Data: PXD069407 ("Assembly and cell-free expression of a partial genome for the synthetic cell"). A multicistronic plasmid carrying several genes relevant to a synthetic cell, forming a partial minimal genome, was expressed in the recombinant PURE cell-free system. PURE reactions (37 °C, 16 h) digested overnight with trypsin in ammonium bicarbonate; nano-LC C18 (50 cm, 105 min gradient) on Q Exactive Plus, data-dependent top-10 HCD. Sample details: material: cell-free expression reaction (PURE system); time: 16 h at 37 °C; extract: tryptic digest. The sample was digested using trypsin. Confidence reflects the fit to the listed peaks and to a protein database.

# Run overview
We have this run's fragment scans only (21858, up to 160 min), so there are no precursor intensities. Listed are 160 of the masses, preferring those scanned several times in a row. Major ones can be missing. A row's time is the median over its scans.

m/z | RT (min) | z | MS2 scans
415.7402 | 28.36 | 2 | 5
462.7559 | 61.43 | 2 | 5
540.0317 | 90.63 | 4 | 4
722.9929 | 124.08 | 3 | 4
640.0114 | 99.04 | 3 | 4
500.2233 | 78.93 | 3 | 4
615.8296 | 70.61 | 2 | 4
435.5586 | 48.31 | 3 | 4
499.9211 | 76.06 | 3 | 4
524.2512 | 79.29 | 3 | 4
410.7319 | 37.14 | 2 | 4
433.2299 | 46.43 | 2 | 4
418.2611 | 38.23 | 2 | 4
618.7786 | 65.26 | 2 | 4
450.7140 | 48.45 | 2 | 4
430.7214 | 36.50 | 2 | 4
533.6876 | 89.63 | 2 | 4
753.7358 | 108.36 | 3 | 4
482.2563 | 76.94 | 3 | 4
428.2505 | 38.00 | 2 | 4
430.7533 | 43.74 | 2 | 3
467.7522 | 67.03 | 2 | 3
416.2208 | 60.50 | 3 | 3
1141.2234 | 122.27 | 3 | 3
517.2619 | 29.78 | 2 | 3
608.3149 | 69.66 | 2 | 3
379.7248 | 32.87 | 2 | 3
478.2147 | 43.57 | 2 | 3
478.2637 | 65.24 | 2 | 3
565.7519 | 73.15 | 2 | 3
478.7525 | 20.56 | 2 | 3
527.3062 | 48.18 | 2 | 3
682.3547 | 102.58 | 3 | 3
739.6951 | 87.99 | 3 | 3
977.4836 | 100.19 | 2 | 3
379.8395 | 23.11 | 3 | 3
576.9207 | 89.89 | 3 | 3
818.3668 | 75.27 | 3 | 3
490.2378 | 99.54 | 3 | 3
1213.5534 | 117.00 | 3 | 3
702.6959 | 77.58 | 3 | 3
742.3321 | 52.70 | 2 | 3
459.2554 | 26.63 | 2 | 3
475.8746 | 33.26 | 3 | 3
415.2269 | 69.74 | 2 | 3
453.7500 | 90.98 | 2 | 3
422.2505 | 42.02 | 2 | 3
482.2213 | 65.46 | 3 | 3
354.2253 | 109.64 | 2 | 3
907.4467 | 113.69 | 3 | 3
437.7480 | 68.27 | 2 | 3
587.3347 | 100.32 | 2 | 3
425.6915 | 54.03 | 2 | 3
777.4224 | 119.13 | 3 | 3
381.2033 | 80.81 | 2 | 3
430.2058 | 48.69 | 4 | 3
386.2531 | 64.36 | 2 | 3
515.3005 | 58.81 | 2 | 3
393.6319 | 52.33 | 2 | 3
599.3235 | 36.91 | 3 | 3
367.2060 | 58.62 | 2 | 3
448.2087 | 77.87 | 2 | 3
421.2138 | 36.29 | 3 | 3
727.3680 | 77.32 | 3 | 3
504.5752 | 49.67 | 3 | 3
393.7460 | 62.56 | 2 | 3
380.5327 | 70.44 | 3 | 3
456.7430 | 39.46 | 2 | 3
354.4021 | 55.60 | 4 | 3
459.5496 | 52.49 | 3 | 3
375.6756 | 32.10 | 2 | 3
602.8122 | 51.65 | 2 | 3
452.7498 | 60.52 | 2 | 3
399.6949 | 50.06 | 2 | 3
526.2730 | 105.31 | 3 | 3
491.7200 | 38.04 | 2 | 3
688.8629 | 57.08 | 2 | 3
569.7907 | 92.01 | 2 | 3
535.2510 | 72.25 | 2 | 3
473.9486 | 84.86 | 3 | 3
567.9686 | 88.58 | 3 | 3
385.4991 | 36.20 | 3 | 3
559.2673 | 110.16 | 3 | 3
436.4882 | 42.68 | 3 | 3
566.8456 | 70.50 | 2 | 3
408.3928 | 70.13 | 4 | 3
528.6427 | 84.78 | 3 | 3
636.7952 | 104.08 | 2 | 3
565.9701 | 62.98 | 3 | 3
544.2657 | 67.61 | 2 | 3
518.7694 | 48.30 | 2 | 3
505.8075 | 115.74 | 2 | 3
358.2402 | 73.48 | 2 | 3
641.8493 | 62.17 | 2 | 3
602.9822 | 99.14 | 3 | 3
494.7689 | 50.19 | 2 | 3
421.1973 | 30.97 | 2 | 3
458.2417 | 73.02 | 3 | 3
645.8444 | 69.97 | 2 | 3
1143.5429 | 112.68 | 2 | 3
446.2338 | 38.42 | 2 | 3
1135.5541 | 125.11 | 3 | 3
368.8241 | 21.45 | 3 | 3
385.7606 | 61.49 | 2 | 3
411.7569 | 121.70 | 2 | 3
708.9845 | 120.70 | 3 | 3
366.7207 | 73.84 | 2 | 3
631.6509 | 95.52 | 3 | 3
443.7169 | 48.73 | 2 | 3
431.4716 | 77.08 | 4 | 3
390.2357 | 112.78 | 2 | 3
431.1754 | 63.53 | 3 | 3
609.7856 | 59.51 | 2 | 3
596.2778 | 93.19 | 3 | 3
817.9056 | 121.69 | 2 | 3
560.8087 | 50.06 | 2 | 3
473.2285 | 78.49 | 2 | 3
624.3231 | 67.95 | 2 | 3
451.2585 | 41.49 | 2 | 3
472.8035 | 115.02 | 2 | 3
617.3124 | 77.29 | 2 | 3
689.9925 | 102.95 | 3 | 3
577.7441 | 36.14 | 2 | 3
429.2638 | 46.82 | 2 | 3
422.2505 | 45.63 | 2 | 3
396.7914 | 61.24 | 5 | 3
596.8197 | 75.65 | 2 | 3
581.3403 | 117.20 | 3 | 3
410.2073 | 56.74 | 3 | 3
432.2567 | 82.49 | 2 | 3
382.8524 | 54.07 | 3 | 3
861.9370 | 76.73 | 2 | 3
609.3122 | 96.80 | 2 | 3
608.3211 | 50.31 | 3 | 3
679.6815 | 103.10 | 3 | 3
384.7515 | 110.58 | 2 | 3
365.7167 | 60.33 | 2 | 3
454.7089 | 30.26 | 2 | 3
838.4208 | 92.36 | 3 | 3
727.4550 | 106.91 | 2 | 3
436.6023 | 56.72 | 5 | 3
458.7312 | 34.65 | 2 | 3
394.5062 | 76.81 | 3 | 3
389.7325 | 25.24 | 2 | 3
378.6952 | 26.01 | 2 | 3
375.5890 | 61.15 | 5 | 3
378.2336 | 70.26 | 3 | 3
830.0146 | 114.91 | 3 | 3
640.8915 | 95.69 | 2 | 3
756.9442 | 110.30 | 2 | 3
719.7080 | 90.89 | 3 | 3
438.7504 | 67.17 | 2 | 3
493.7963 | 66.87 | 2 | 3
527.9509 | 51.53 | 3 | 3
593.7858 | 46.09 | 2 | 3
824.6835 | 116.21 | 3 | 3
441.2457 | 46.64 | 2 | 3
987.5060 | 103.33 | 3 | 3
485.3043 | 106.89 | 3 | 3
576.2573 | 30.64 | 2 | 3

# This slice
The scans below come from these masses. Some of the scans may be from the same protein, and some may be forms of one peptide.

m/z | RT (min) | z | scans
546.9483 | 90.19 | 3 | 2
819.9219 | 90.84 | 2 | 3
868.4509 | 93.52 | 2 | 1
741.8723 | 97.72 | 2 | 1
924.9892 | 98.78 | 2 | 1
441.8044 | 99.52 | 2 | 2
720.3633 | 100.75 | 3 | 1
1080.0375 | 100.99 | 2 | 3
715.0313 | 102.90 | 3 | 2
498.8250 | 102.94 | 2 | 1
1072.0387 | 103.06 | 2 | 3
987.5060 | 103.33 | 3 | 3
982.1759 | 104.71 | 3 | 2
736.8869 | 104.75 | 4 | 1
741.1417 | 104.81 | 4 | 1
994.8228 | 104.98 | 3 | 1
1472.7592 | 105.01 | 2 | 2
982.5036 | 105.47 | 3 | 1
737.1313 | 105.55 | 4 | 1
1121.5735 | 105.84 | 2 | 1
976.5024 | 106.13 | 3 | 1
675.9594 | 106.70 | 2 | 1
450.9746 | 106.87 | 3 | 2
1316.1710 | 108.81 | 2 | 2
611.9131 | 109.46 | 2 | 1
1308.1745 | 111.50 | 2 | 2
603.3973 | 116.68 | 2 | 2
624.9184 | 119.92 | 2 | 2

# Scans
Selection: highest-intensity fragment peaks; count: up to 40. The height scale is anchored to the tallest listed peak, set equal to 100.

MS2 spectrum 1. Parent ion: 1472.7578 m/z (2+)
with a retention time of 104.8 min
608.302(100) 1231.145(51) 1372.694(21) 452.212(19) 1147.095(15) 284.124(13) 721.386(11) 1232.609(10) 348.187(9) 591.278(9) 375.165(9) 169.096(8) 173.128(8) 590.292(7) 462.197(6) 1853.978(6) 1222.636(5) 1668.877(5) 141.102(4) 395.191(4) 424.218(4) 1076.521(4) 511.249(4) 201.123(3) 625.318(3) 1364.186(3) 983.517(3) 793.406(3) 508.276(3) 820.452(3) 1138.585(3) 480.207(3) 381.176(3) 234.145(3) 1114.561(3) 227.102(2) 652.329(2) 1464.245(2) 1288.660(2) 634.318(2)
Best match: SIPADPAPELGLDTSRPIMYVLPYNSK
Probability correct: 99%
Could also be: none close
Source protein: Glycerol-3-phosphate acyltransferase (plsB, P0A7A7, Escherichia coli)
Peak annotations:
608.302  y5
1231.145  y22++
1372.694  y25++
452.212  internal-PADPA
1147.095  y20++
284.124  internal-PAD
721.386  y6
348.187  y3
591.278  y5-NH3
375.165  internal-PYN
169.096  internal-PA
173.128  a2
590.292  y5-H2O
462.197  internal-PYNS
1222.636  y22-NH3++
1668.877  y14
141.102  internal-PA-CO
395.191  internal-PAPE
511.249  y4
201.123  b2
625.318  internal-PELGLD
1364.186  y25-NH3++
983.517  y8
508.276  internal-PAPEL
820.452  y7
1138.585  y20-NH3++
381.176  internal-PADP
234.145  y2
1114.561  y9
227.102  internal-PE
652.329  b7
1464.245  p-NH3++
1288.660  y23++
634.318  b7-H2O

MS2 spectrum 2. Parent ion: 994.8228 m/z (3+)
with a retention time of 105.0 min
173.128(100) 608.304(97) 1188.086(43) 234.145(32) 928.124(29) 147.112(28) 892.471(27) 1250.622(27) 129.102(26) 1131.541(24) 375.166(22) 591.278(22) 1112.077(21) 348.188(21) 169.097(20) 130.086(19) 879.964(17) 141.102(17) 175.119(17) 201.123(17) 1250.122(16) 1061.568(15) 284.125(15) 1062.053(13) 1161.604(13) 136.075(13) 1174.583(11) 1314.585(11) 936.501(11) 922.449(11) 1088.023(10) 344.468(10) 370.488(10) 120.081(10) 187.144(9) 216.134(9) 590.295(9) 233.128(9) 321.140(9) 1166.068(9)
Best match: SIPADPAPELGLDTSRPIMYVLPYNSK + a calcium ion in place of two protons (+37.947 Da) (site open)
Probability correct: 40%
Could also be: none close
Source protein: Glycerol-3-phosphate acyltransferase (plsB, P0A7A7, Escherichia coli), if the peptide is right
Peak annotations:
173.128  a2
608.304  y5
1188.086  b22++
234.145  y2
928.124  y25+++
147.112  y1
1250.622  y22++ M+1
129.102  y1-H2O
1131.541  b21++
375.166  internal-PYN
591.278  y5-NH3
348.188  y3
169.097  internal-PA
130.086  y1-NH3
141.102  internal-PA-CO
201.123  b2
1250.122  y22++
284.125  internal-PAD
136.075  imm(Y)
1314.585  b13
216.134  y2-H2O
590.295  y5-H2O
1166.068  y20++

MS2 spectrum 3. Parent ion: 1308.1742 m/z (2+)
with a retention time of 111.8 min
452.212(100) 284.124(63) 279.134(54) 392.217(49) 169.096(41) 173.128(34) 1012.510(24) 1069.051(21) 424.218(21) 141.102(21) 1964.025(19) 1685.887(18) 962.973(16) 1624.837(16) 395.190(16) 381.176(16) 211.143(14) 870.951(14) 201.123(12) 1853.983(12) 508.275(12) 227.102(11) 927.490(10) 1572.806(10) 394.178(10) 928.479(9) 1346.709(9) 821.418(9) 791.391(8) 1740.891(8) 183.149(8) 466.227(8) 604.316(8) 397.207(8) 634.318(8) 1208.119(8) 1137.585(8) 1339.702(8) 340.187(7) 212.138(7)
Against scan 1, this peptide measures about 329.17 Da lighter. Shared peaks include that scan's b2. Shifted by that mass, divided by the ion's charge: that scan's y5 to 279.134 (y2 here), y6 to 392.217 (y3 here), y14 to 1339.702 (y11 here), y25++ to 1208.119 (y22++ here).
Best match: SIPADPAPELGLDTSRPIMYVLPY
Probability correct: 90%
Could also be: none close
Source protein: Glycerol-3-phosphate acyltransferase (plsB, P0A7A7, Escherichia coli)
Peak annotations:
452.212  internal-PADPA
284.124  internal-PAD
279.134  y2
392.217  y3
173.128  a2
1964.025  y17
1624.837  y14
395.190  internal-PAPE
381.176  internal-PADP
201.123  b2
508.275  internal-PAPEL
394.178  internal-MYV
466.227  b5-H2O
604.316  internal-PIMYV
397.207  internal-IPAD
634.318  b7-H2O
1208.119  y22++
1339.702  y11
340.187  internal-PEL

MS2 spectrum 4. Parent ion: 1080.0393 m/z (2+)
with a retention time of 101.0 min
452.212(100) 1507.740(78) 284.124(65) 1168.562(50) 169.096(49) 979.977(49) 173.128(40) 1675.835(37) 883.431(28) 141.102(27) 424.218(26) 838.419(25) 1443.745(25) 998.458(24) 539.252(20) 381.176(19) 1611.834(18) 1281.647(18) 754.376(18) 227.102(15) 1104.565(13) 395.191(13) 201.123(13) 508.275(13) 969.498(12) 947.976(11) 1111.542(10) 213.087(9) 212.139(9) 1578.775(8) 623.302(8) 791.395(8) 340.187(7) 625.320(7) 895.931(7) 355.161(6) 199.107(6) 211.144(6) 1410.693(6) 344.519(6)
Against scan 3, the neutral mass is about 456.27 Da lighter. Recurring here: scan 3's b2. Shifted by that mass, divided by the ion's charge: scan 3's y11 to 883.431 (y7 here), y14 to 1168.562 (y10 here), y17 to 1507.740 (y13 here), y22++ to 979.977 (y18++ here).
Best match: SIPADPAPELGLDTSRPIM(+15.99)Y
Probability correct: 95%
Could also be: SIPADPAPELGLDTSRP(+15.99)IMY - 5%
Too few site-determining ions to place the modification firmly.
Source protein: Glycerol-3-phosphate acyltransferase (plsB, P0A7A7, Escherichia coli)
Peak annotations (top candidate):
452.212  internal-PADPA
1507.740  y13
284.124  internal-PAD
1168.562  y10
169.096  internal-PA
979.977  y18++
173.128  a2
1675.835  y15
883.431  y7
141.102  internal-PA-CO
838.419  y15++
1443.745  y13-CH4SO
998.458  y8
539.252  y4
381.176  internal-PADP
1611.834  y15-CH4SO
1281.647  y11
754.376  y13++
227.102  internal-PE
1104.565  y10-CH4SO
395.191  internal-PAPE
201.123  b2
508.275  internal-PAPEL
947.976  y18-CH4SO++
1111.542  y9
213.087  internal-DP
1578.775  y14
340.187  internal-PEL
625.320  internal-PELGLD
895.931  y16++
355.161  internal-ADPA
199.107  internal-PE-CO
211.144  internal-IP
1410.693  y12

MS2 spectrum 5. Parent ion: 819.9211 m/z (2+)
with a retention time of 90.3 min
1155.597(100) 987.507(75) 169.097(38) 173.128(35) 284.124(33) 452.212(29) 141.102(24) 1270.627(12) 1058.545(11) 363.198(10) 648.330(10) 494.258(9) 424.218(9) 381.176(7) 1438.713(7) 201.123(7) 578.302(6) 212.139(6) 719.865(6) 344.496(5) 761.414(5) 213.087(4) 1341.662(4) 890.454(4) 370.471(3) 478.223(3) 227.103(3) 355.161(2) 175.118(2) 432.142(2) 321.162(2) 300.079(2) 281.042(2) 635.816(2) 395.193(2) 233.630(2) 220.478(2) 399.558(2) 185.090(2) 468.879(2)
Compared with scan 3, this peptide measures about 976.51 Da lighter. The peaks in common include scan 3's b2. Moved by the same mass, divided by the ion's charge: scan 3's y11 to 363.198 (y3 here), y14 to 648.330 (y6 here), y17 to 987.507 (y9 here), y22++ to 719.865 (y14++ here).
Best match: SIPADPAPELGLDTSR
Probability correct: 99%
Could also be: none close
Source protein: Glycerol-3-phosphate acyltransferase (plsB, P0A7A7, Escherichia coli)
Peak annotations:
1155.597  y11
987.507  y9
169.097  internal-PA
173.128  a2
284.124  internal-PAD
452.212  internal-PADPA
141.102  internal-PA-CO
1270.627  y12
1058.545  y10
363.198  y3
648.330  y6
494.258  y9++
381.176  internal-PADP
1438.713  y14
201.123  b2
578.302  y11++
719.865  y14++
761.414  y7
213.087  internal-DP
1341.662  y13
890.454  y8
478.223  y4
227.103  internal-PE
355.161  internal-ADPA
175.118  y1
635.816  y12++
395.193  internal-PAPE
185.090  internal-DP-CO

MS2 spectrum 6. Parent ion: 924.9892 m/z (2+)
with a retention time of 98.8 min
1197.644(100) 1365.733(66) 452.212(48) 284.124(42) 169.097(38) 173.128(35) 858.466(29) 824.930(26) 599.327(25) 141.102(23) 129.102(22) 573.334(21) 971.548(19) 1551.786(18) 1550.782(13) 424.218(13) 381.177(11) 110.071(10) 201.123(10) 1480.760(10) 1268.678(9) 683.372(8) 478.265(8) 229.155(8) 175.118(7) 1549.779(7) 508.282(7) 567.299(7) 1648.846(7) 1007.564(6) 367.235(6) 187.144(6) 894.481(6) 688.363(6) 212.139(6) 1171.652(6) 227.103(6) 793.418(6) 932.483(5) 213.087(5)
Against scan 5, the neutral mass is about 210.14 Da heavier. Shared peaks include that scan's b2. Moved by the same mass: scan 5's y3 to 573.334 (y5 here), y4 to 688.363 (y6 here), y6 to 858.466 (y8 here), y7 to 971.548 (y9 here), y9 to 1197.644 (y11 here).
Best match: SIPADPAPELGLDTSRPI
Probability correct: 99%
Could also be: none close
Source protein: Glycerol-3-phosphate acyltransferase (plsB, P0A7A7, Escherichia coli)
Peak annotations:
1197.644  y11
1365.733  y13
452.212  internal-PADPA
284.124  internal-PAD
169.097  internal-PA
173.128  a2
858.466  y8
824.930  y16++
599.327  y11++
141.102  internal-PA-CO
573.334  y5
971.548  y9
1551.786  y15
381.177  internal-PADP
201.123  b2
1480.760  y14
1268.678  y12
683.372  y13++
229.155  y2
1648.846  y16
688.363  y6
227.103  internal-PE
213.087  internal-DP

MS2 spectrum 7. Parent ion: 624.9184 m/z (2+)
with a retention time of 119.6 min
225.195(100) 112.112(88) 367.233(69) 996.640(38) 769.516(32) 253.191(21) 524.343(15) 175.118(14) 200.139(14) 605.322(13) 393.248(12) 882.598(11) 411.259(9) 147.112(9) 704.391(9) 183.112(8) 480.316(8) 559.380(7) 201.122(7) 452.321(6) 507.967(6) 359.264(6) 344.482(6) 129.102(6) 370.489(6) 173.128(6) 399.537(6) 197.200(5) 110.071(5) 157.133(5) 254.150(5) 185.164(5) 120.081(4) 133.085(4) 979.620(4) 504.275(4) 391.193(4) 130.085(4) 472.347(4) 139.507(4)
Best match: (+26.02)-LLNLPLSILVK
Probability correct: 75%
Could also be: none close
Source protein: Glycerol-3-phosphate acyltransferase (plsB, P0A7A7, Escherichia coli), if the peptide is right
Peak annotations:
225.195  a2
112.112  a1
367.233  b3
996.640  y9
769.516  y7
253.191  b2
524.343  internal-PLSIL
882.598  y8
411.259  internal-LPLS
147.112  y1
183.112  internal-LS-H2O
480.316  b4
559.380  y5
201.122  internal-LS
452.321  a4
359.264  y3
129.102  y1-H2O
173.128  internal-LS-CO
979.620  y9-NH3
130.085  y1-NH3
472.347  y4

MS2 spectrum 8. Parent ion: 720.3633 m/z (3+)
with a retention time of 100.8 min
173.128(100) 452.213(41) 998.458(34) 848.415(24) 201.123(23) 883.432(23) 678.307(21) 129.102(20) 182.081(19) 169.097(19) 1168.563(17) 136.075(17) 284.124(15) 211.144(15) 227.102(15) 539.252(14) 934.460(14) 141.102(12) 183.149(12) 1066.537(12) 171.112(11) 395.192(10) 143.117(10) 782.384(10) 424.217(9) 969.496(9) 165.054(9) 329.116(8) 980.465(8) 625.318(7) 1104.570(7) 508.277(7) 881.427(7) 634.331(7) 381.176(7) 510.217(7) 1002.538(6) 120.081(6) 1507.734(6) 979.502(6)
Same neutral mass as scan 4, at another charge and at about the same time. Recurring here: that scan's b2, y4, y7, y8, y10 and y13.
Best match: SIPADPAPELGLDTSRPIM(+15.99)Y
Probability correct: 90%
Could also be: none close
Source protein: Glycerol-3-phosphate acyltransferase (plsB, P0A7A7, Escherichia coli)
Peak annotations:
173.128  a2
452.213  internal-PADPA
998.458  y8
201.123  b2
883.432  y7
182.081  y1
169.097  internal-PA
1168.563  y10
136.075  imm(Y)
284.124  internal-PAD
211.144  internal-IP
227.102  internal-PE
539.252  y4
934.460  y8-CH4SO
141.102  internal-PA-CO
183.149  internal-IP-CO
171.112  internal-LG
395.192  internal-PAPE
143.117  internal-LG-CO
782.384  y6
329.116  y2
625.318  internal-PELGLD
1104.570  y10-CH4SO
508.277  internal-PAPEL
381.176  internal-PADP
1507.734  y13

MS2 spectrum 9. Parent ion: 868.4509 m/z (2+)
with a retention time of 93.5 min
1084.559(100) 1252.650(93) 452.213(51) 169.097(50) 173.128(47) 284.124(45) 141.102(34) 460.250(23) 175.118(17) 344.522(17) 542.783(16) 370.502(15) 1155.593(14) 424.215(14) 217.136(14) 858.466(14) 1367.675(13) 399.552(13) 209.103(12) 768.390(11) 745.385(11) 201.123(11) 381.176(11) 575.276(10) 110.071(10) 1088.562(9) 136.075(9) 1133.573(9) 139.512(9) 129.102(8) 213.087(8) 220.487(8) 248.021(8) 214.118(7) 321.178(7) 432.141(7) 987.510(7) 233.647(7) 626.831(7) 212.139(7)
Compared with scan 5, the neutral mass is about 97.06 Da heavier. The peaks in common include that scan's b2. Shifted by that mass: that scan's y3 to 460.250 (y4 here), y4 to 575.276 (y5 here), y6 to 745.385 (y7 here), y7 to 858.466 (y8 here), y8 to 987.510 (y9 here).
Best match: SIPADPAPELGLDTSRP
Probability correct: 99%
Could also be: none close
Source protein: Glycerol-3-phosphate acyltransferase (plsB, P0A7A7, Escherichia coli)
Peak annotations:
1084.559  y10
1252.650  y12
452.213  internal-PADPA
169.097  internal-PA
173.128  a2
284.124  internal-PAD
141.102  internal-PA-CO
460.250  y4
542.783  y10++
1155.593  y11
858.466  y8
1367.675  y13
768.390  y15++
745.385  y7
201.123  b2
381.176  internal-PADP
575.276  y5
213.087  internal-DP
987.510  y9
626.831  y12++

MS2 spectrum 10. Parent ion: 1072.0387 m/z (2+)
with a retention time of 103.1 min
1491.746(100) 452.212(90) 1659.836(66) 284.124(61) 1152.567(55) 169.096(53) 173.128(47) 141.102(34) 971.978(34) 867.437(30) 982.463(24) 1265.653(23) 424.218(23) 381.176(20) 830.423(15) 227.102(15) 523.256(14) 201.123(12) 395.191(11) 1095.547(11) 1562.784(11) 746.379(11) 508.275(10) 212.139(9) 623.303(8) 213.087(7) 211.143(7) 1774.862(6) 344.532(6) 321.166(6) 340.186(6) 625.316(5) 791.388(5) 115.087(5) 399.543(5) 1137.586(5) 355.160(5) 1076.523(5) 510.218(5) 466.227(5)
Relative to scan 4, the neutral mass is about 16.00 Da lighter. Shared peaks include scan 4's b2. Moved by the same mass: scan 4's y4 to 523.256, y7 to 867.437, y8 to 982.463, y9 to 1095.547, y10 to 1152.567.
Best match: SIPADPAPELGLDTSRPIMY
Probability correct: 99%
Could also be: none close
Source protein: Glycerol-3-phosphate acyltransferase (plsB, P0A7A7, Escherichia coli)
Peak annotations:
1491.746  y13
452.212  internal-PADPA
1659.836  y15
284.124  internal-PAD
1152.567  y10
169.096  internal-PA
173.128  a2
141.102  internal-PA-CO
971.978  y18++
867.437  y7
982.463  y8
1265.653  y11
381.176  internal-PADP
830.423  y15++
227.102  internal-PE
523.256  y4
201.123  b2
395.191  internal-PAPE
1095.547  y9
1562.784  y14
746.379  y13++
508.275  internal-PAPEL
213.087  internal-DP
211.143  internal-IP
1774.862  y16
340.186  internal-PEL
625.316  internal-PELGLD
355.160  internal-ADPA
466.227  b5-H2O

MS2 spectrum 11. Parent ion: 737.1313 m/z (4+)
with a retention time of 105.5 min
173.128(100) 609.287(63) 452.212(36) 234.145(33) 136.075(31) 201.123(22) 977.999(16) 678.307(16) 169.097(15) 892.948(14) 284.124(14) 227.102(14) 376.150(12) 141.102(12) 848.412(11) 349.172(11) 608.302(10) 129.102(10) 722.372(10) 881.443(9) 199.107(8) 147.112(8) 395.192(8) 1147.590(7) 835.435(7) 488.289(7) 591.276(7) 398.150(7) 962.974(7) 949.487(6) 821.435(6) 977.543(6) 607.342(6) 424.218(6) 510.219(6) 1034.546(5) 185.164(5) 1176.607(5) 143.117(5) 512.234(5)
Against scan 1, this peptide measures about 1.00 Da heavier. Shared peaks include scan 1's b2 and y2. Shifted by that mass, divided by the ion's charge: scan 1's y4 to 512.234, y5 to 609.287, y6 to 722.372, y7 to 821.435, y20++ to 1147.590.
Best match: SIPADPAPELGLDTSRPIMYVLPYN(+0.98)SK
Probability correct: 99%
Could also be: none close
Source protein: Glycerol-3-phosphate acyltransferase (plsB, P0A7A7, Escherichia coli)
Peak annotations:
173.128  a2
609.287  y5
452.212  internal-PADPA
234.145  y2
136.075  imm(Y)
201.123  b2
977.999  y17++
169.097  internal-PA
892.948  y15++
284.124  internal-PAD
227.102  internal-PE
376.150  internal-PYN(+0.98)
141.102  internal-PA-CO
349.172  y3
129.102  y1-H2O
722.372  y6
199.107  internal-PE-CO
147.112  y1
395.192  internal-PAPE
1147.590  y20++
835.435  y14++
591.276  y5-H2O
949.487  y16++
821.435  y7
1034.546  y18++
512.234  y4

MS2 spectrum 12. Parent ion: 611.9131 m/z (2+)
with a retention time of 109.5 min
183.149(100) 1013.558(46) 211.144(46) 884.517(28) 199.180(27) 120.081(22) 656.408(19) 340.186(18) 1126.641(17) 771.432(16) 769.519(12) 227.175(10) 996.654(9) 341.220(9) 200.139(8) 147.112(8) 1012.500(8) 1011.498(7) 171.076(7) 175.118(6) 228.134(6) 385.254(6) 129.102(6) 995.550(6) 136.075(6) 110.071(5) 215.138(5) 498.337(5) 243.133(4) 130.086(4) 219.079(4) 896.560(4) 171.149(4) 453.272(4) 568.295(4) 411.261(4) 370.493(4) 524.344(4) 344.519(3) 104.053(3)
Best match: LLNLPLSILVK
Probability correct: 90%
Could also be: none close
Source protein: Glycerol-3-phosphate acyltransferase (plsB, P0A7A7, Escherichia coli)
Peak annotations:
199.180  a2
769.519  y7
227.175  b2
996.654  y9
341.220  b3
147.112  y1
129.102  y1-H2O
130.086  y1-NH3

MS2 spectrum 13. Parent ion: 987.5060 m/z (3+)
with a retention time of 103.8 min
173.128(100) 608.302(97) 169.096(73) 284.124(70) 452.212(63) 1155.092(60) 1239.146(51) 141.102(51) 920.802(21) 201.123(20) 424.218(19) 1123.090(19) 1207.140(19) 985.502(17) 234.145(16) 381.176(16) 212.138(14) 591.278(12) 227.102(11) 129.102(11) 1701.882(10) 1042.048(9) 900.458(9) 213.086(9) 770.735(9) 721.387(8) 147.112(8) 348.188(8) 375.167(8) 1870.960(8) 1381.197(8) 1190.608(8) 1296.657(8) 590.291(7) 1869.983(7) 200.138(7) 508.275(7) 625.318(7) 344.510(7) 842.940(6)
Relative to scan 1, this peptide measures about 16.00 Da heavier. The peaks in common include that scan's b2, y2, y3, y5 and y6. Moved by the same mass, divided by the ion's charge: scan 1's y20++ to 1155.092, y22++ to 1239.146, y23++ to 1296.657.
Best match: SIPADPAPELGLDTSRPIM(+15.99)YVLPYNSK
Probability correct: 99%
Could also be: none close
Source protein: Glycerol-3-phosphate acyltransferase (plsB, P0A7A7, Escherichia coli)
Peak annotations:
173.128  a2
608.302  y5
169.096  internal-PA
284.124  internal-PAD
452.212  internal-PADPA
1155.092  y20++
1239.146  y22++
141.102  internal-PA-CO
920.802  y25+++
201.123  b2
1123.090  y20-CH4SO++
1207.140  y22-CH4SO++
985.502  y17++
234.145  y2
381.176  internal-PADP
591.278  y5-NH3
227.102  internal-PE
129.102  y1-H2O
1042.048  y18++
900.458  y15++
213.086  internal-DP
721.387  y6
147.112  y1
348.188  y3
375.167  internal-PYN
1190.608  y21++
1296.657  y23++
590.291  y5-H2O
508.275  internal-PAPEL
625.318  internal-PELGLD
842.940  y14++

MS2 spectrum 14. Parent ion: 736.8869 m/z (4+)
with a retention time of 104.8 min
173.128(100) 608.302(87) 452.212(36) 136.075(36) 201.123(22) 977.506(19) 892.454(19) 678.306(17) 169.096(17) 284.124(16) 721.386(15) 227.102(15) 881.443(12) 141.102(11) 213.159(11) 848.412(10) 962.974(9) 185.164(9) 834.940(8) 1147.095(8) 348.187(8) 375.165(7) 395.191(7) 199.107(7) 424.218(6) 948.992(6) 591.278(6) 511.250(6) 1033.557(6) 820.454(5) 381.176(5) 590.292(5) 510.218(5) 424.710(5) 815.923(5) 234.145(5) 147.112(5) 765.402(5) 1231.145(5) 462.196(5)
Same neutral mass as scan 1, in a different charge state and at about the same time. Shared peaks include scan 1's y2, y3, y4, y5, y6, y7, y20++ and y22++.
Best match: SIPADPAPELGLDTSRPIMYVLPYNSK
Probability correct: 99%
Could also be: none close
Source protein: Glycerol-3-phosphate acyltransferase (plsB, P0A7A7, Escherichia coli)
Peak annotations:
173.128  a2
608.302  y5
452.212  internal-PADPA
136.075  imm(Y)
201.123  b2
977.506  y17++
892.454  y15++
169.096  internal-PA
284.124  internal-PAD
721.386  y6
227.102  internal-PE
141.102  internal-PA-CO
213.159  internal-VL
185.164  internal-VL-CO
834.940  y14++
1147.095  y20++
348.187  y3
375.165  internal-PYN
395.191  internal-PAPE
199.107  internal-PE-CO
948.992  y16++
591.278  y5-NH3
511.250  y4
820.454  y7
381.176  internal-PADP
590.292  y5-H2O
234.145  y2
147.112  y1
1231.145  y22++
462.196  internal-PYNS

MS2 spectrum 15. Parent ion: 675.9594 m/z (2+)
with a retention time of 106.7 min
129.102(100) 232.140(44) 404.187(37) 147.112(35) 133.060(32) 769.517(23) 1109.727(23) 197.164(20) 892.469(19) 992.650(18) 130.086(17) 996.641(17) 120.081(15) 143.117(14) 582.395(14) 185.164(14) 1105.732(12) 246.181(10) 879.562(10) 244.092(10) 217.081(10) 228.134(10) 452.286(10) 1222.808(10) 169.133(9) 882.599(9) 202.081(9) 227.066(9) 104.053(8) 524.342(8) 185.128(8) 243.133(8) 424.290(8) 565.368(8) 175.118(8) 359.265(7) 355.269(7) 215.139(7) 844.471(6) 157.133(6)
Compared with scan 12, this peptide measures about 128.09 Da heavier. The peaks in common include scan 12's y1, y7 and y9. Shifted by that mass: scan 12's b2 to 355.269 (b3 here).
Best match: KLLNLPLSILVK
Probability correct: 99%
Could also be: none close
Source protein: Glycerol-3-phosphate acyltransferase (plsB, P0A7A7, Escherichia coli)
Peak annotations:
129.102  y1-H2O
147.112  y1
769.517  y7
1109.727  y10
992.650  b9
130.086  y1-NH3
996.641  y9
582.395  b5
1105.732  b10
246.181  y2
879.562  b8
452.286  b4-NH3
1222.808  y11
882.599  y8
524.342  internal-PLSIL
565.368  b5-NH3
359.265  y3
355.269  b3

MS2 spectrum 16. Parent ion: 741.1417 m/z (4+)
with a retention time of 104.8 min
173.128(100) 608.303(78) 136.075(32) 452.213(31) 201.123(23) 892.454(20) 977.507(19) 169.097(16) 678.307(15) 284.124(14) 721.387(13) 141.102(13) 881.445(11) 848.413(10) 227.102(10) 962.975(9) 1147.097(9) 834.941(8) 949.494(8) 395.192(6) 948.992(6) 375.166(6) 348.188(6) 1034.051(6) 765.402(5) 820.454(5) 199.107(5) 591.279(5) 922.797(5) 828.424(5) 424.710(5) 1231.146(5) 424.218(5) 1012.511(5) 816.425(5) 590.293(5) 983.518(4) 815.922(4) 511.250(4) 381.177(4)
Best match: SIP(+15.99)ADPAPELGLDTSRPIMYVLPYNSK isolated at M+1
Probability correct: 70%
Could also be: SIPADP(+15.99)APELGLDTSRPIMYVLPYNSK isolated at M+1 - 15%
Too few site-determining ions to place the modification firmly.
Source protein: Glycerol-3-phosphate acyltransferase (plsB, P0A7A7, Escherichia coli)
Peak annotations (top candidate):
173.128  a2
608.303  y5
136.075  imm(Y)
201.123  b2
892.454  y15++
977.507  y17++
169.097  internal-PA
284.124  internal-ADP
721.387  y6
141.102  internal-PA-CO
227.102  internal-PE
1147.097  y20++
834.941  y14++
949.494  y16++ M+1
395.192  internal-PAPE
948.992  y16++
375.166  internal-PYN
348.188  y3
1034.051  y18++
820.454  y7
199.107  internal-PE-CO
591.279  y5-NH3
1231.146  y22++
590.293  y5-H2O
983.518  y8
511.250  y4
381.177  internal-DPAP

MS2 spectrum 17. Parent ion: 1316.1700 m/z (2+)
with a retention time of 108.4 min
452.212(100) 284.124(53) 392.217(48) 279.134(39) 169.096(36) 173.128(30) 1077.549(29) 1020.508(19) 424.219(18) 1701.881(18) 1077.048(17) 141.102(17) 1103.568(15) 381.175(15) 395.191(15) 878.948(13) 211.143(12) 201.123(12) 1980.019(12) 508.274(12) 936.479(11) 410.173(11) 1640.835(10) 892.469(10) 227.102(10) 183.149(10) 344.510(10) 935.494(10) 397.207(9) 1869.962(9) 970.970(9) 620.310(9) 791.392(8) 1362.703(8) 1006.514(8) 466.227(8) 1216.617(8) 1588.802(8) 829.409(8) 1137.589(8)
Compared with scan 3, the neutral mass is about 15.99 Da heavier. Recurring here: scan 3's b2, y2 and y3. Shifted by that mass: scan 3's y14 to 1640.835, y17 to 1980.019.
Best match: SIPADPAPELGLDTSRPIM(+15.99)YVLPY
Probability correct: 55%
Could also be: none close
Source protein: Glycerol-3-phosphate acyltransferase (plsB, P0A7A7, Escherichia coli), if the peptide is right
Peak annotations:
452.212  internal-PADPA
284.124  internal-PAD
392.217  y3
279.134  y2
173.128  a2
381.175  internal-PADP
395.191  internal-PAPE
201.123  b2
1980.019  y17
508.274  internal-PAPEL
410.173  internal-M(+15.99)YV
1640.835  y14
397.207  internal-IPAD
620.310  internal-PIM(+15.99)YV
466.227  b5-H2O
1216.617  b23-H2O++

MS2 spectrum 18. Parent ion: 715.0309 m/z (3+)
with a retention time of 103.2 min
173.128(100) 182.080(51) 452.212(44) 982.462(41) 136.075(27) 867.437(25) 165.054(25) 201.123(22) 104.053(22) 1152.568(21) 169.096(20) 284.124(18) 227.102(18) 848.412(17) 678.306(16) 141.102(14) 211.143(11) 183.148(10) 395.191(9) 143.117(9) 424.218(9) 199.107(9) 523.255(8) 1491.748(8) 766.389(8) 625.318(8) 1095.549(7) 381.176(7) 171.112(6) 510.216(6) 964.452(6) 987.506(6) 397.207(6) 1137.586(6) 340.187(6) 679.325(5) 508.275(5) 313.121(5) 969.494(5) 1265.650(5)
Same neutral mass as scan 10, at another charge and at about the same time. The peaks in common include that scan's b2, y4, y7, y8, y9, y10, y11 and y13.
Best match: SIPADPAPELGLDTSRPIMY
Probability correct: 99%
Could also be: none close
Source protein: Glycerol-3-phosphate acyltransferase (plsB, P0A7A7, Escherichia coli)
Peak annotations:
173.128  a2
182.080  y1
452.212  internal-PADPA
982.462  y8
136.075  imm(Y)
867.437  y7
201.123  b2
104.053  imm(M)
1152.568  y10
169.096  internal-PA
284.124  internal-PAD
227.102  internal-PE
141.102  internal-PA-CO
211.143  internal-IP
183.148  internal-IP-CO
395.191  internal-PAPE
143.117  internal-LG-CO
199.107  internal-PE-CO
523.255  y4
1491.748  y13
766.389  y6
625.318  internal-PELGLD
1095.549  y9
381.176  internal-PADP
171.112  internal-LG
964.452  y8-H2O
397.207  internal-IPAD
340.187  internal-PEL
508.275  internal-PAPEL
313.121  y2
1265.650  y11

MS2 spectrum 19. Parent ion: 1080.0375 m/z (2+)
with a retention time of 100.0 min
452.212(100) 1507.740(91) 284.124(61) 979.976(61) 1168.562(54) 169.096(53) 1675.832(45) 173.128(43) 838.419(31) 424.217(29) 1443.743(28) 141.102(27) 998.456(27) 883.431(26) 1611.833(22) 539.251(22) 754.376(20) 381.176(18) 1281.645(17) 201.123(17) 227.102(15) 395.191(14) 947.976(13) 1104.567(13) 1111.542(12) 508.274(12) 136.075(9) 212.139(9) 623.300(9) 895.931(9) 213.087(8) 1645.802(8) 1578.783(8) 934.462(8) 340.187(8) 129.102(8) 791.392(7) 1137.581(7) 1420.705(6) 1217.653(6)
Same precursor as scan 4. Recurring here: that scan's y11, y13, y13++, y14, y15, y15++, y16++ and y18++.
Best match: SIPADPAPELGLDTSRPIM(+15.99)Y
Probability correct: 95%
Could also be: SIPADPAPELGLDTSRP(+15.99)IMY - 5%
Too few site-determining ions to place the modification firmly.
Source protein: Glycerol-3-phosphate acyltransferase (plsB, P0A7A7, Escherichia coli)
Peak annotations (top candidate):
452.212  internal-PADPA
1507.740  y13
284.124  internal-PAD
979.976  y18++
1168.562  y10
169.096  internal-PA
1675.832  y15
173.128  a2
838.419  y15++
1443.743  y13-CH4SO
141.102  internal-PA-CO
998.456  y8
883.431  y7
1611.833  y15-CH4SO
539.251  y4
754.376  y13++
381.176  internal-PADP
1281.645  y11
201.123  b2
227.102  internal-PE
395.191  internal-PAPE
947.976  y18-CH4SO++
1104.567  y10-CH4SO
1111.542  y9
508.274  internal-PAPEL
136.075  imm(Y)
895.931  y16++
213.087  internal-DP
1578.783  y14
934.462  y8-CH4SO
340.187  internal-PEL
1217.653  y11-CH4SO

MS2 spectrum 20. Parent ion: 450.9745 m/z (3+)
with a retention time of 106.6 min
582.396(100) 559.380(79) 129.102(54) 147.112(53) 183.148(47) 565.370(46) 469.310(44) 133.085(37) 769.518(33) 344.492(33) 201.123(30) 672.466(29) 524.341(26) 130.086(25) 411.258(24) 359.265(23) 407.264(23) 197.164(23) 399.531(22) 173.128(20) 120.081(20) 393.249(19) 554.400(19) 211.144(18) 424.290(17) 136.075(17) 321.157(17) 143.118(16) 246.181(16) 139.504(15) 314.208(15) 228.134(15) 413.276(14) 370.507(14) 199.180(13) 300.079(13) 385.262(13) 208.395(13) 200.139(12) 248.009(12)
Same neutral mass as scan 15, in a different charge state and at about the same time. Shared peaks include that scan's b5, y1, y2, y3 and y7.
Best match: KLLNLPLSILVK
Probability correct: 99%
Could also be: none close
Source protein: Glycerol-3-phosphate acyltransferase (plsB, P0A7A7, Escherichia coli)
Peak annotations:
582.396  b5
559.380  y5
129.102  y1-H2O
147.112  y1
183.148  internal-LP-CO
565.370  b5-NH3
469.310  b4
769.518  y7
201.123  internal-LS
672.466  y6
524.341  internal-PLSIL
130.086  y1-NH3
411.258  internal-LPLS
359.265  y3
173.128  internal-LS-CO
554.400  a5
211.144  internal-LP
246.181  y2
314.208  internal-LSI
228.134  internal-LN
413.276  internal-SILV
385.262  y7++
200.139  internal-LN-CO

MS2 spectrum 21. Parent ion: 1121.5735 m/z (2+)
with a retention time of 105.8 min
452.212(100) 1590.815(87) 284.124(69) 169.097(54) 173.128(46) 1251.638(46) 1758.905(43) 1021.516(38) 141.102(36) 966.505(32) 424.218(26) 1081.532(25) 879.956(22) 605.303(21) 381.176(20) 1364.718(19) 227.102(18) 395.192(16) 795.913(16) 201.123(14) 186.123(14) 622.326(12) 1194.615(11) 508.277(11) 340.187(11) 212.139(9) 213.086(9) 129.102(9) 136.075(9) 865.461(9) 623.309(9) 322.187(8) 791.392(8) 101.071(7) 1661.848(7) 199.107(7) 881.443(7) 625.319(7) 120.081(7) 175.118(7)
Against scan 18, this peptide measures about 99.06 Da heavier. Shared peaks include that scan's b2. Moved by the same mass: scan 18's y4 to 622.326 (y5 here), y6 to 865.461 (y7 here), y7 to 966.505 (y8 here), y8 to 1081.532 (y9 here), y9 to 1194.615 (y10 here).
Best match: SIPADPAPELGLDTSRPIMYV
Probability correct: 99%
Could also be: none close
Source protein: Glycerol-3-phosphate acyltransferase (plsB, P0A7A7, Escherichia coli)
Peak annotations:
452.212  internal-PADPA
1590.815  y14
284.124  internal-PAD
169.097  internal-PA
173.128  a2
1251.638  y11
1758.905  y16
1021.516  y19++
141.102  internal-PA-CO
966.505  y8
1081.532  y9
879.956  y16++
381.176  internal-PADP
1364.718  y12
227.102  internal-PE
395.192  internal-PAPE
795.913  y14++
201.123  b2
622.326  y5
1194.615  y10
508.277  internal-PAPEL
340.187  internal-PEL
213.086  internal-DP
136.075  imm(Y)
865.461  y7
1661.848  y15
199.107  internal-PE-CO
625.319  internal-PELGLD

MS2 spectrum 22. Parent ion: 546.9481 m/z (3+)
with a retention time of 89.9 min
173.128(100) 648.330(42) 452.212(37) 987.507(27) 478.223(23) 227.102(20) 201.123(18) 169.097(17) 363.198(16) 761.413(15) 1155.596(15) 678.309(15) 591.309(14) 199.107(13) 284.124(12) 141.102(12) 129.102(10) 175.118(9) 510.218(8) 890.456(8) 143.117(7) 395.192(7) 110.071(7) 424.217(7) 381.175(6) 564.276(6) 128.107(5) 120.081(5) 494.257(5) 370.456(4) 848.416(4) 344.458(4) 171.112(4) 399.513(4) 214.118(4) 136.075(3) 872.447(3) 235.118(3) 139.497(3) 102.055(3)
The same neutral mass as scan 5, in a different charge state and at about the same time. Shared peaks include that scan's y3, y4, y6, y7, y8, y9, y9++ and y11.
Best match: SIPADPAPELGLDTSR
Probability correct: 99%
Could also be: none close
Source protein: Glycerol-3-phosphate acyltransferase (plsB, P0A7A7, Escherichia coli)
Peak annotations:
173.128  a2
648.330  y6
452.212  internal-PADPA
987.507  y9
478.223  y4
227.102  internal-PE
201.123  b2
169.097  internal-PA
363.198  y3
761.413  y7
1155.596  y11
591.309  y5
199.107  internal-PE-CO
284.124  internal-PAD
141.102  internal-PA-CO
175.118  y1
890.456  y8
143.117  internal-LG-CO
395.192  internal-PAPE
381.175  internal-PADP
494.257  y9++
171.112  internal-LG
872.447  y8-H2O
102.055  imm(E)

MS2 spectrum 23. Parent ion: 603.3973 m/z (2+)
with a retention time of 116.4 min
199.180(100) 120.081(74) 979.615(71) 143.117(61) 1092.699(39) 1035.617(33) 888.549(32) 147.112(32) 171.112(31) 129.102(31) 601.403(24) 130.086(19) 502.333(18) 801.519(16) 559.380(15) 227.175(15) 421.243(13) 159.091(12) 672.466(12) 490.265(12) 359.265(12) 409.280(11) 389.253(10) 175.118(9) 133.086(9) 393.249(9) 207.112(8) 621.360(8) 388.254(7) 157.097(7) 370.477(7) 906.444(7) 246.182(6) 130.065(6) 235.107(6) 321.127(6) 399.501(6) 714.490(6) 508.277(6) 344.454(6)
Relative to scan 12, this peptide measures about 17.03 Da lighter. Shared peaks include scan 12's b2 and y1. Moved by the same mass: scan 12's y9 to 979.615.
Best match: LLN(-17.03)LPLSILVK
Probability correct: 70%
Could also be: none close
Source protein: Glycerol-3-phosphate acyltransferase (plsB, P0A7A7, Escherichia coli), if the peptide is right
Peak annotations:
199.180  a2
979.615  y9
1092.699  y10
147.112  y1
129.102  y1-H2O
130.086  y1-NH3
559.380  y5
227.175  b2
421.243  internal-LN(-17.03)LP
672.466  y6
359.265  y3
246.182  y2

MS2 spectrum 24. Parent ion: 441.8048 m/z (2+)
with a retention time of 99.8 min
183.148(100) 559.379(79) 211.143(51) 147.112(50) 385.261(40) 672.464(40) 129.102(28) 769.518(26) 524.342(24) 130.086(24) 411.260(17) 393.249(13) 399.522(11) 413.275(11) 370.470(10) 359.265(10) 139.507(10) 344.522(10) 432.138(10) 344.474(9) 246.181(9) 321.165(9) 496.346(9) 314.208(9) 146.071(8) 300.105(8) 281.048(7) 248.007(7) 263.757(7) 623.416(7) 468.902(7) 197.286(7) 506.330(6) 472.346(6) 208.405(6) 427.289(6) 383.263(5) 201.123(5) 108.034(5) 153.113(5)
Against scan 20, the neutral mass is about 468.31 Da lighter. The peaks in common include that scan's y1, y2, y3, y5, y6, y7 and y7++.
Best match: LPLSILVK
Probability correct: 99%
Could also be: none close
Source protein: Glycerol-3-phosphate acyltransferase (plsB, P0A7A7, Escherichia coli)
Peak annotations:
183.148  a2
559.379  y5
211.143  b2
147.112  y1
385.261  y7++
672.464  y6
129.102  y1-H2O
769.518  y7
524.342  b5
130.086  y1-NH3
411.260  b4
393.249  b4-H2O
413.275  internal-SILV
359.265  y3
246.181  y2
496.346  a5
314.208  internal-LSI
506.330  b5-H2O
472.346  y4
427.289  internal-LSIL
383.263  a4
201.123  internal-LS

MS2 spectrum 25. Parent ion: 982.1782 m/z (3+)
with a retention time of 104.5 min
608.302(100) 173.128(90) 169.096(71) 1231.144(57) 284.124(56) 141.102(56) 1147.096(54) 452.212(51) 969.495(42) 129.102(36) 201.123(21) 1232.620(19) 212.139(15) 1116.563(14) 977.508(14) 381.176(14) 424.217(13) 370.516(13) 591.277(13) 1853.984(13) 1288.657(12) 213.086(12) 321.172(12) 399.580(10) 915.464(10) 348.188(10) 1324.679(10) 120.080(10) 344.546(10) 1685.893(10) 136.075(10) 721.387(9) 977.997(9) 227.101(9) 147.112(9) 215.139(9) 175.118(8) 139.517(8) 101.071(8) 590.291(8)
Same neutral mass as scan 14, at another charge and at about the same time. The peaks in common include that scan's b2, y1, y3, y5, y6, y17++, y20++ and y22++.
Best match: SIPADPAPELGLDTSRPIMYVLPYNSK
Probability correct: 90%
Could also be: none close
Source protein: Glycerol-3-phosphate acyltransferase (plsB, P0A7A7, Escherichia coli)
Peak annotations:
608.302  y5
173.128  a2
169.096  internal-PA
1231.144  y22++
284.124  internal-PAD
141.102  internal-PA-CO
1147.096  y20++
452.212  internal-PADPA
129.102  y1-H2O
201.123  b2
977.508  y17++
381.176  internal-PADP
591.277  y5-NH3
1288.657  y23++
213.086  internal-DP
915.464  y25+++
348.188  y3
136.075  imm(Y)
721.387  y6
227.101  internal-PE
147.112  y1
590.291  y5-H2O

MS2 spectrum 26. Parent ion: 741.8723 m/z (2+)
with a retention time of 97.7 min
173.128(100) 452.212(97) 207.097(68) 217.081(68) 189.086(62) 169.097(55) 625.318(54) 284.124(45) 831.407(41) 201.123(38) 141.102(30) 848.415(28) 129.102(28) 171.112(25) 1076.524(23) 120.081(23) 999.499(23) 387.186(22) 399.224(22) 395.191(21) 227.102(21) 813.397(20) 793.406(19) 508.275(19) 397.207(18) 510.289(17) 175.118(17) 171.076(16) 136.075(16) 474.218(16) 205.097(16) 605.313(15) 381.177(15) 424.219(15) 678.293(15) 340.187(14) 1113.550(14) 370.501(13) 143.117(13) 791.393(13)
Compared with scan 22, this peptide measures about 156.09 Da lighter. Recurring here: scan 22's b2. Moved by the same mass: that scan's y7 to 605.313 (y6 here), y9 to 831.407 (y8 here), y11 to 999.499 (y10 here).
Best match: SIPADPAPELGLDTS
Probability correct: 85%
Could also be: none close
Source protein: Glycerol-3-phosphate acyltransferase (plsB, P0A7A7, Escherichia coli)
Peak annotations:
173.128  a2
452.212  internal-PADPA
207.097  y2
189.086  y2-H2O
625.318  internal-PELGLD
284.124  internal-PAD
831.407  y8
201.123  b2
999.499  y10
387.186  internal-GLDT
399.224  internal-LGLD
395.191  internal-PAPE
813.397  y8-H2O
508.275  internal-PAPEL
397.207  internal-IPAD
510.289  internal-PELGL
474.218  y5-H2O
605.313  y6
381.177  internal-PADP
340.187  internal-PEL

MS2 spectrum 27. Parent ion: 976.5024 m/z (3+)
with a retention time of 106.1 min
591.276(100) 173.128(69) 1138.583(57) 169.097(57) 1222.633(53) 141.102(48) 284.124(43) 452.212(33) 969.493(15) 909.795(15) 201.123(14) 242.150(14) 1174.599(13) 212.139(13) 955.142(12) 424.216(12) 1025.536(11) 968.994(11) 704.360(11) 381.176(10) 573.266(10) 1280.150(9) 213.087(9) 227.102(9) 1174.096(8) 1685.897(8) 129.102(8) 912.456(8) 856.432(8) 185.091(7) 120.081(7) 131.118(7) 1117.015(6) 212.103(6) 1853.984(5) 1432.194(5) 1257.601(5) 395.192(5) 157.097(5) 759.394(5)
Best match: SIPADPAPELGLDTSRPIMYVLPYN(-17.03)SK
Probability correct: 35%
Could also be: none close
Source protein: Glycerol-3-phosphate acyltransferase (plsB, P0A7A7, Escherichia coli), if the peptide is right
Peak annotations:
591.276  y5
173.128  a2
1138.583  y20++
169.097  internal-PA
1222.633  y22++
141.102  internal-PA-CO
284.124  internal-PAD
452.212  internal-PADPA
969.493  y17++ M+1
909.795  y25+++
201.123  b2
1174.599  y21++ M+1
1025.536  y18++
968.994  y17++
704.360  y6
381.176  internal-PADP
573.266  y5-H2O
1280.150  y23++
213.087  internal-DP
227.102  internal-PE
1174.096  y21++
129.102  y1-H2O
185.091  internal-DP-CO
395.192  internal-PAPE

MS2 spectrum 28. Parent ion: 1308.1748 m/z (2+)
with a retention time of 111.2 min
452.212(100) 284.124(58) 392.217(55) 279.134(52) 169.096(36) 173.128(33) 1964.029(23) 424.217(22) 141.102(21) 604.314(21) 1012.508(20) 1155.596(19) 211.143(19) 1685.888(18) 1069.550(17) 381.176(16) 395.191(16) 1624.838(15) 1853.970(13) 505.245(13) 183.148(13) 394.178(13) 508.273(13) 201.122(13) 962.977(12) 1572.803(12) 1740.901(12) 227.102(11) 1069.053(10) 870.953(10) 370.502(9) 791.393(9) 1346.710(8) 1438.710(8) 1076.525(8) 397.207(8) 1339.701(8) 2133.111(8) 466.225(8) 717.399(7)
The same precursor as scan 3. Recurring here: that scan's b2, y2, y3, y11, y14 and y17.
Best match: SIPADPAPELGLDTSRPIMYVLPY
Probability correct: 90%
Could also be: none close
Source protein: Glycerol-3-phosphate acyltransferase (plsB, P0A7A7, Escherichia coli)
Peak annotations:
452.212  internal-PADPA
284.124  internal-PAD
392.217  y3
279.134  y2
173.128  a2
1964.029  y17
604.314  internal-PIMYV
381.176  internal-PADP
395.191  internal-PAPE
1624.838  y14
505.245  internal-PIMY
394.178  internal-MYV
508.273  internal-PAPEL
201.122  b2
397.207  internal-IPAD
1339.701  y11
466.225  b5-H2O
717.399  internal-PIMYVL

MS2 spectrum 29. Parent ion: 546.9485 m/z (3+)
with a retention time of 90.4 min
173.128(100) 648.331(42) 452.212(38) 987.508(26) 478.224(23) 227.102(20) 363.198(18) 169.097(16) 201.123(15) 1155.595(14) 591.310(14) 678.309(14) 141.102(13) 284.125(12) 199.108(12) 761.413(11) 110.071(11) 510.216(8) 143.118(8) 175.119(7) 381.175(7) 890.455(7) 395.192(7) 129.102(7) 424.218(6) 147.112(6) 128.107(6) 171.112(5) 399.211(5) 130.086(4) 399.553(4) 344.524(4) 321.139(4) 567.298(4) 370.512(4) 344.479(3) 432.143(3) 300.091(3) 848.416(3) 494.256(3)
Same precursor as scan 22. Recurring here: scan 22's y4, y5, y6, y7, y8, y9, y9++ and y11.
Best match: SIPADPAPELGLDTSR
Probability correct: 99%
Could also be: none close
Source protein: Glycerol-3-phosphate acyltransferase (plsB, P0A7A7, Escherichia coli)
Peak annotations:
173.128  a2
648.331  y6
452.212  internal-PADPA
987.508  y9
478.224  y4
227.102  internal-PE
363.198  y3
169.097  internal-PA
201.123  b2
1155.595  y11
591.310  y5
141.102  internal-PA-CO
284.125  internal-PAD
199.108  internal-PE-CO
761.413  y7
143.118  internal-LG-CO
175.119  y1
381.175  internal-PADP
890.455  y8
395.192  internal-PAPE
171.112  internal-LG
494.256  y9++

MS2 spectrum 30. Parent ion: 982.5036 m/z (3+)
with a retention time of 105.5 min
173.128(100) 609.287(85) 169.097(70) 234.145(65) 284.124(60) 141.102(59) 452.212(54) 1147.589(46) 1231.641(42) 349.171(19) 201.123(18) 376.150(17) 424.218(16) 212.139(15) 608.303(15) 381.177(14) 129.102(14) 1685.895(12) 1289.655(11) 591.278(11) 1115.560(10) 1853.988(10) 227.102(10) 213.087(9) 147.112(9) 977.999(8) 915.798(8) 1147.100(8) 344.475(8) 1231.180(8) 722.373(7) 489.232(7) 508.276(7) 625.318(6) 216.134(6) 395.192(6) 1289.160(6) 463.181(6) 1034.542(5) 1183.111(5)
The same neutral mass as scan 11, at another charge and at about the same time. Shared peaks include scan 11's y1, y2, y3, y5, y6, y17++, y18++ and y20++.
Best match: SIPADPAPELGLDTSRPIMYVLPYN(+0.98)SK
Probability correct: 99%
Could also be: none close
Source protein: Glycerol-3-phosphate acyltransferase (plsB, P0A7A7, Escherichia coli)
Peak annotations:
173.128  a2
609.287  y5
169.097  internal-PA
234.145  y2
284.124  internal-PAD
141.102  internal-PA-CO
452.212  internal-PADPA
1147.589  y20++
1231.641  y22++
349.171  y3
201.123  b2
376.150  internal-PYN(+0.98)
381.177  internal-PADP
129.102  y1-H2O
1289.655  y23++ M+1
591.278  y5-H2O
227.102  internal-PE
213.087  internal-DP
147.112  y1
977.999  y17++
915.798  y25+++
722.373  y6
489.232  internal-LPYN(+0.98)
508.276  internal-PAPEL
625.318  internal-PELGLD
216.134  y2-H2O
395.192  internal-PAPE
1289.160  y23++
463.181  internal-PYN(+0.98)S
1034.542  y18++
1183.111  y21++

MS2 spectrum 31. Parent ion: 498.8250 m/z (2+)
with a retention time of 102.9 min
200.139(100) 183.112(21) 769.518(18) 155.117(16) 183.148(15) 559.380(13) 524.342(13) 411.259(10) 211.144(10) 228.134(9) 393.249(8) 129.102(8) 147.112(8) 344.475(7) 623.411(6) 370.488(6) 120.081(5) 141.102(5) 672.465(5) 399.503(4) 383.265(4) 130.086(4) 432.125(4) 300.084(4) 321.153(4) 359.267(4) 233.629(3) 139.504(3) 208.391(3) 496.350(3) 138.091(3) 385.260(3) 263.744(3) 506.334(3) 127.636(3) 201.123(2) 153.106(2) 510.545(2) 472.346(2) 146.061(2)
Compared with scan 24, the neutral mass is about 114.04 Da heavier. The peaks in common include scan 24's y1, y3, y4, y5, y6, y7 and y7++.
Best match: NLPLSILVK
Probability correct: 99%
Could also be: none close
Source protein: Glycerol-3-phosphate acyltransferase (plsB, P0A7A7, Escherichia coli)
Peak annotations:
200.139  a2
183.112  internal-LS-H2O
769.518  y7
183.148  internal-LP-CO
559.380  y5
524.342  internal-PLSIL
411.259  internal-LPLS
211.144  internal-LP
228.134  b2
129.102  y1-H2O
147.112  y1
623.411  internal-PLSILV
672.465  y6
130.086  y1-NH3
359.267  y3
385.260  y7++
201.123  internal-LS
472.346  y4

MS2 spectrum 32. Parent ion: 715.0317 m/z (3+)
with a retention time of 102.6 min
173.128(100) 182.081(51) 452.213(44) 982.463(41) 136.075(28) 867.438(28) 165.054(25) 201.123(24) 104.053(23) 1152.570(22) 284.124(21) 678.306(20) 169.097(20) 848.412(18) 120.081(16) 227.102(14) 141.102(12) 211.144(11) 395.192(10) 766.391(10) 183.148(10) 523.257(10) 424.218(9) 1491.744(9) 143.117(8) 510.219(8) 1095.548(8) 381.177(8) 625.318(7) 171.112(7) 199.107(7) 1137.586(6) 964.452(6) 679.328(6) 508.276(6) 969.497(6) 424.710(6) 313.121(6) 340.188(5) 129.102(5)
The same precursor as scan 18. Shared peaks include that scan's y2, y4, y6, y7, y8, y9, y10 and y13.
Best match: SIPADPAPELGLDTSRPIMY
Probability correct: 99%
Could also be: none close
Source protein: Glycerol-3-phosphate acyltransferase (plsB, P0A7A7, Escherichia coli)
Peak annotations:
173.128  a2
182.081  y1
452.213  internal-PADPA
982.463  y8
136.075  imm(Y)
867.438  y7
201.123  b2
104.053  imm(M)
1152.570  y10
284.124  internal-PAD
169.097  internal-PA
227.102  internal-PE
141.102  internal-PA-CO
211.144  internal-IP
395.192  internal-PAPE
766.391  y6
183.148  internal-IP-CO
523.257  y4
1491.744  y13
143.117  internal-LG-CO
1095.548  y9
381.177  internal-PADP
625.318  internal-PELGLD
171.112  internal-LG
199.107  internal-PE-CO
964.452  y8-H2O
508.276  internal-PAPEL
313.121  y2
340.188  internal-PEL

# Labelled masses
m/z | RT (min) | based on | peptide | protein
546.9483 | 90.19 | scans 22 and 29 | SIPADPAPELGLDTSR | plsB
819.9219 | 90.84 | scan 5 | SIPADPAPELGLDTSR | plsB
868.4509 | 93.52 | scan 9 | SIPADPAPELGLDTSRP | plsB
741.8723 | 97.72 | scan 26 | SIPADPAPELGLDTS | plsB
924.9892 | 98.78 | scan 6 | SIPADPAPELGLDTSRPI | plsB
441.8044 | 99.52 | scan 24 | LPLSILVK | plsB
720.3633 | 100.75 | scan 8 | SIPADPAPELGLDTSRPIM(+15.99)Y | plsB
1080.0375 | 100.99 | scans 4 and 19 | SIPADPAPELGLDTSRPIM(+15.99)Y (site uncertain) | plsB
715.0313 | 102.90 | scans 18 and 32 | SIPADPAPELGLDTSRPIMY | plsB
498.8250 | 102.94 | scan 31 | NLPLSILVK | plsB
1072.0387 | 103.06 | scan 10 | SIPADPAPELGLDTSRPIMY | plsB
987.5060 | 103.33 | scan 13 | SIPADPAPELGLDTSRPIM(+15.99)YVLPYNSK | plsB
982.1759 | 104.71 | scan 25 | SIPADPAPELGLDTSRPIMYVLPYNSK | plsB
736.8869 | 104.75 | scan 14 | SIPADPAPELGLDTSRPIMYVLPYNSK | plsB
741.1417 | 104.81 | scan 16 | SIP(+15.99)ADPAPELGLDTSRPIMYVLPYNSK isolated at M+1 (site uncertain) | plsB
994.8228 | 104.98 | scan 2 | SIPADPAPELGLDTSRPIMYVLPYNSK with a calcium ion in place of two protons (+37.947 Da) (unlocalised) (only a guess) | plsB, if the peptide is right
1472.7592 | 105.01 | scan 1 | SIPADPAPELGLDTSRPIMYVLPYNSK | plsB
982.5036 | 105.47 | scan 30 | SIPADPAPELGLDTSRPIMYVLPYN(+0.98)SK | plsB
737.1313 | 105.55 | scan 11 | SIPADPAPELGLDTSRPIMYVLPYN(+0.98)SK | plsB
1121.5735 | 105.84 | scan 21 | SIPADPAPELGLDTSRPIMYV | plsB
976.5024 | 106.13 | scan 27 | SIPADPAPELGLDTSRPIMYVLPYN(-17.03)SK (only a guess) | plsB, if the peptide is right
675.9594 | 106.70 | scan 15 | KLLNLPLSILVK | plsB
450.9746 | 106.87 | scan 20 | KLLNLPLSILVK | plsB
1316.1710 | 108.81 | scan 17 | SIPADPAPELGLDTSRPIM(+15.99)YVLPY (uncertain) | plsB, if the peptide is right
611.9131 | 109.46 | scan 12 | LLNLPLSILVK | plsB
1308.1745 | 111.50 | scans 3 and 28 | SIPADPAPELGLDTSRPIMYVLPY | plsB
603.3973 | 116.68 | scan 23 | LLN(-17.03)LPLSILVK (uncertain) | plsB, if the peptide is right
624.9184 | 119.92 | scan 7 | (+26.02)-LLNLPLSILVK (uncertain) | plsB, if the peptide is right

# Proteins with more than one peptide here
- Scans 1, 3, 4, 5, 6, 8, 9, 10, 11, 12, 13, 14, 15, 16, 18, 19, 20, 21, 22, 24, 25, 26, 28, 29, 30, 31 and 32: 12 peptides of Glycerol-3-phosphate acyltransferase (plsB, P0A7A7, Escherichia coli). These scans cover residues 10-21 and 24-50 of its 807 residues. Scans 2, 7, 17, 23 and 27 may belong here too.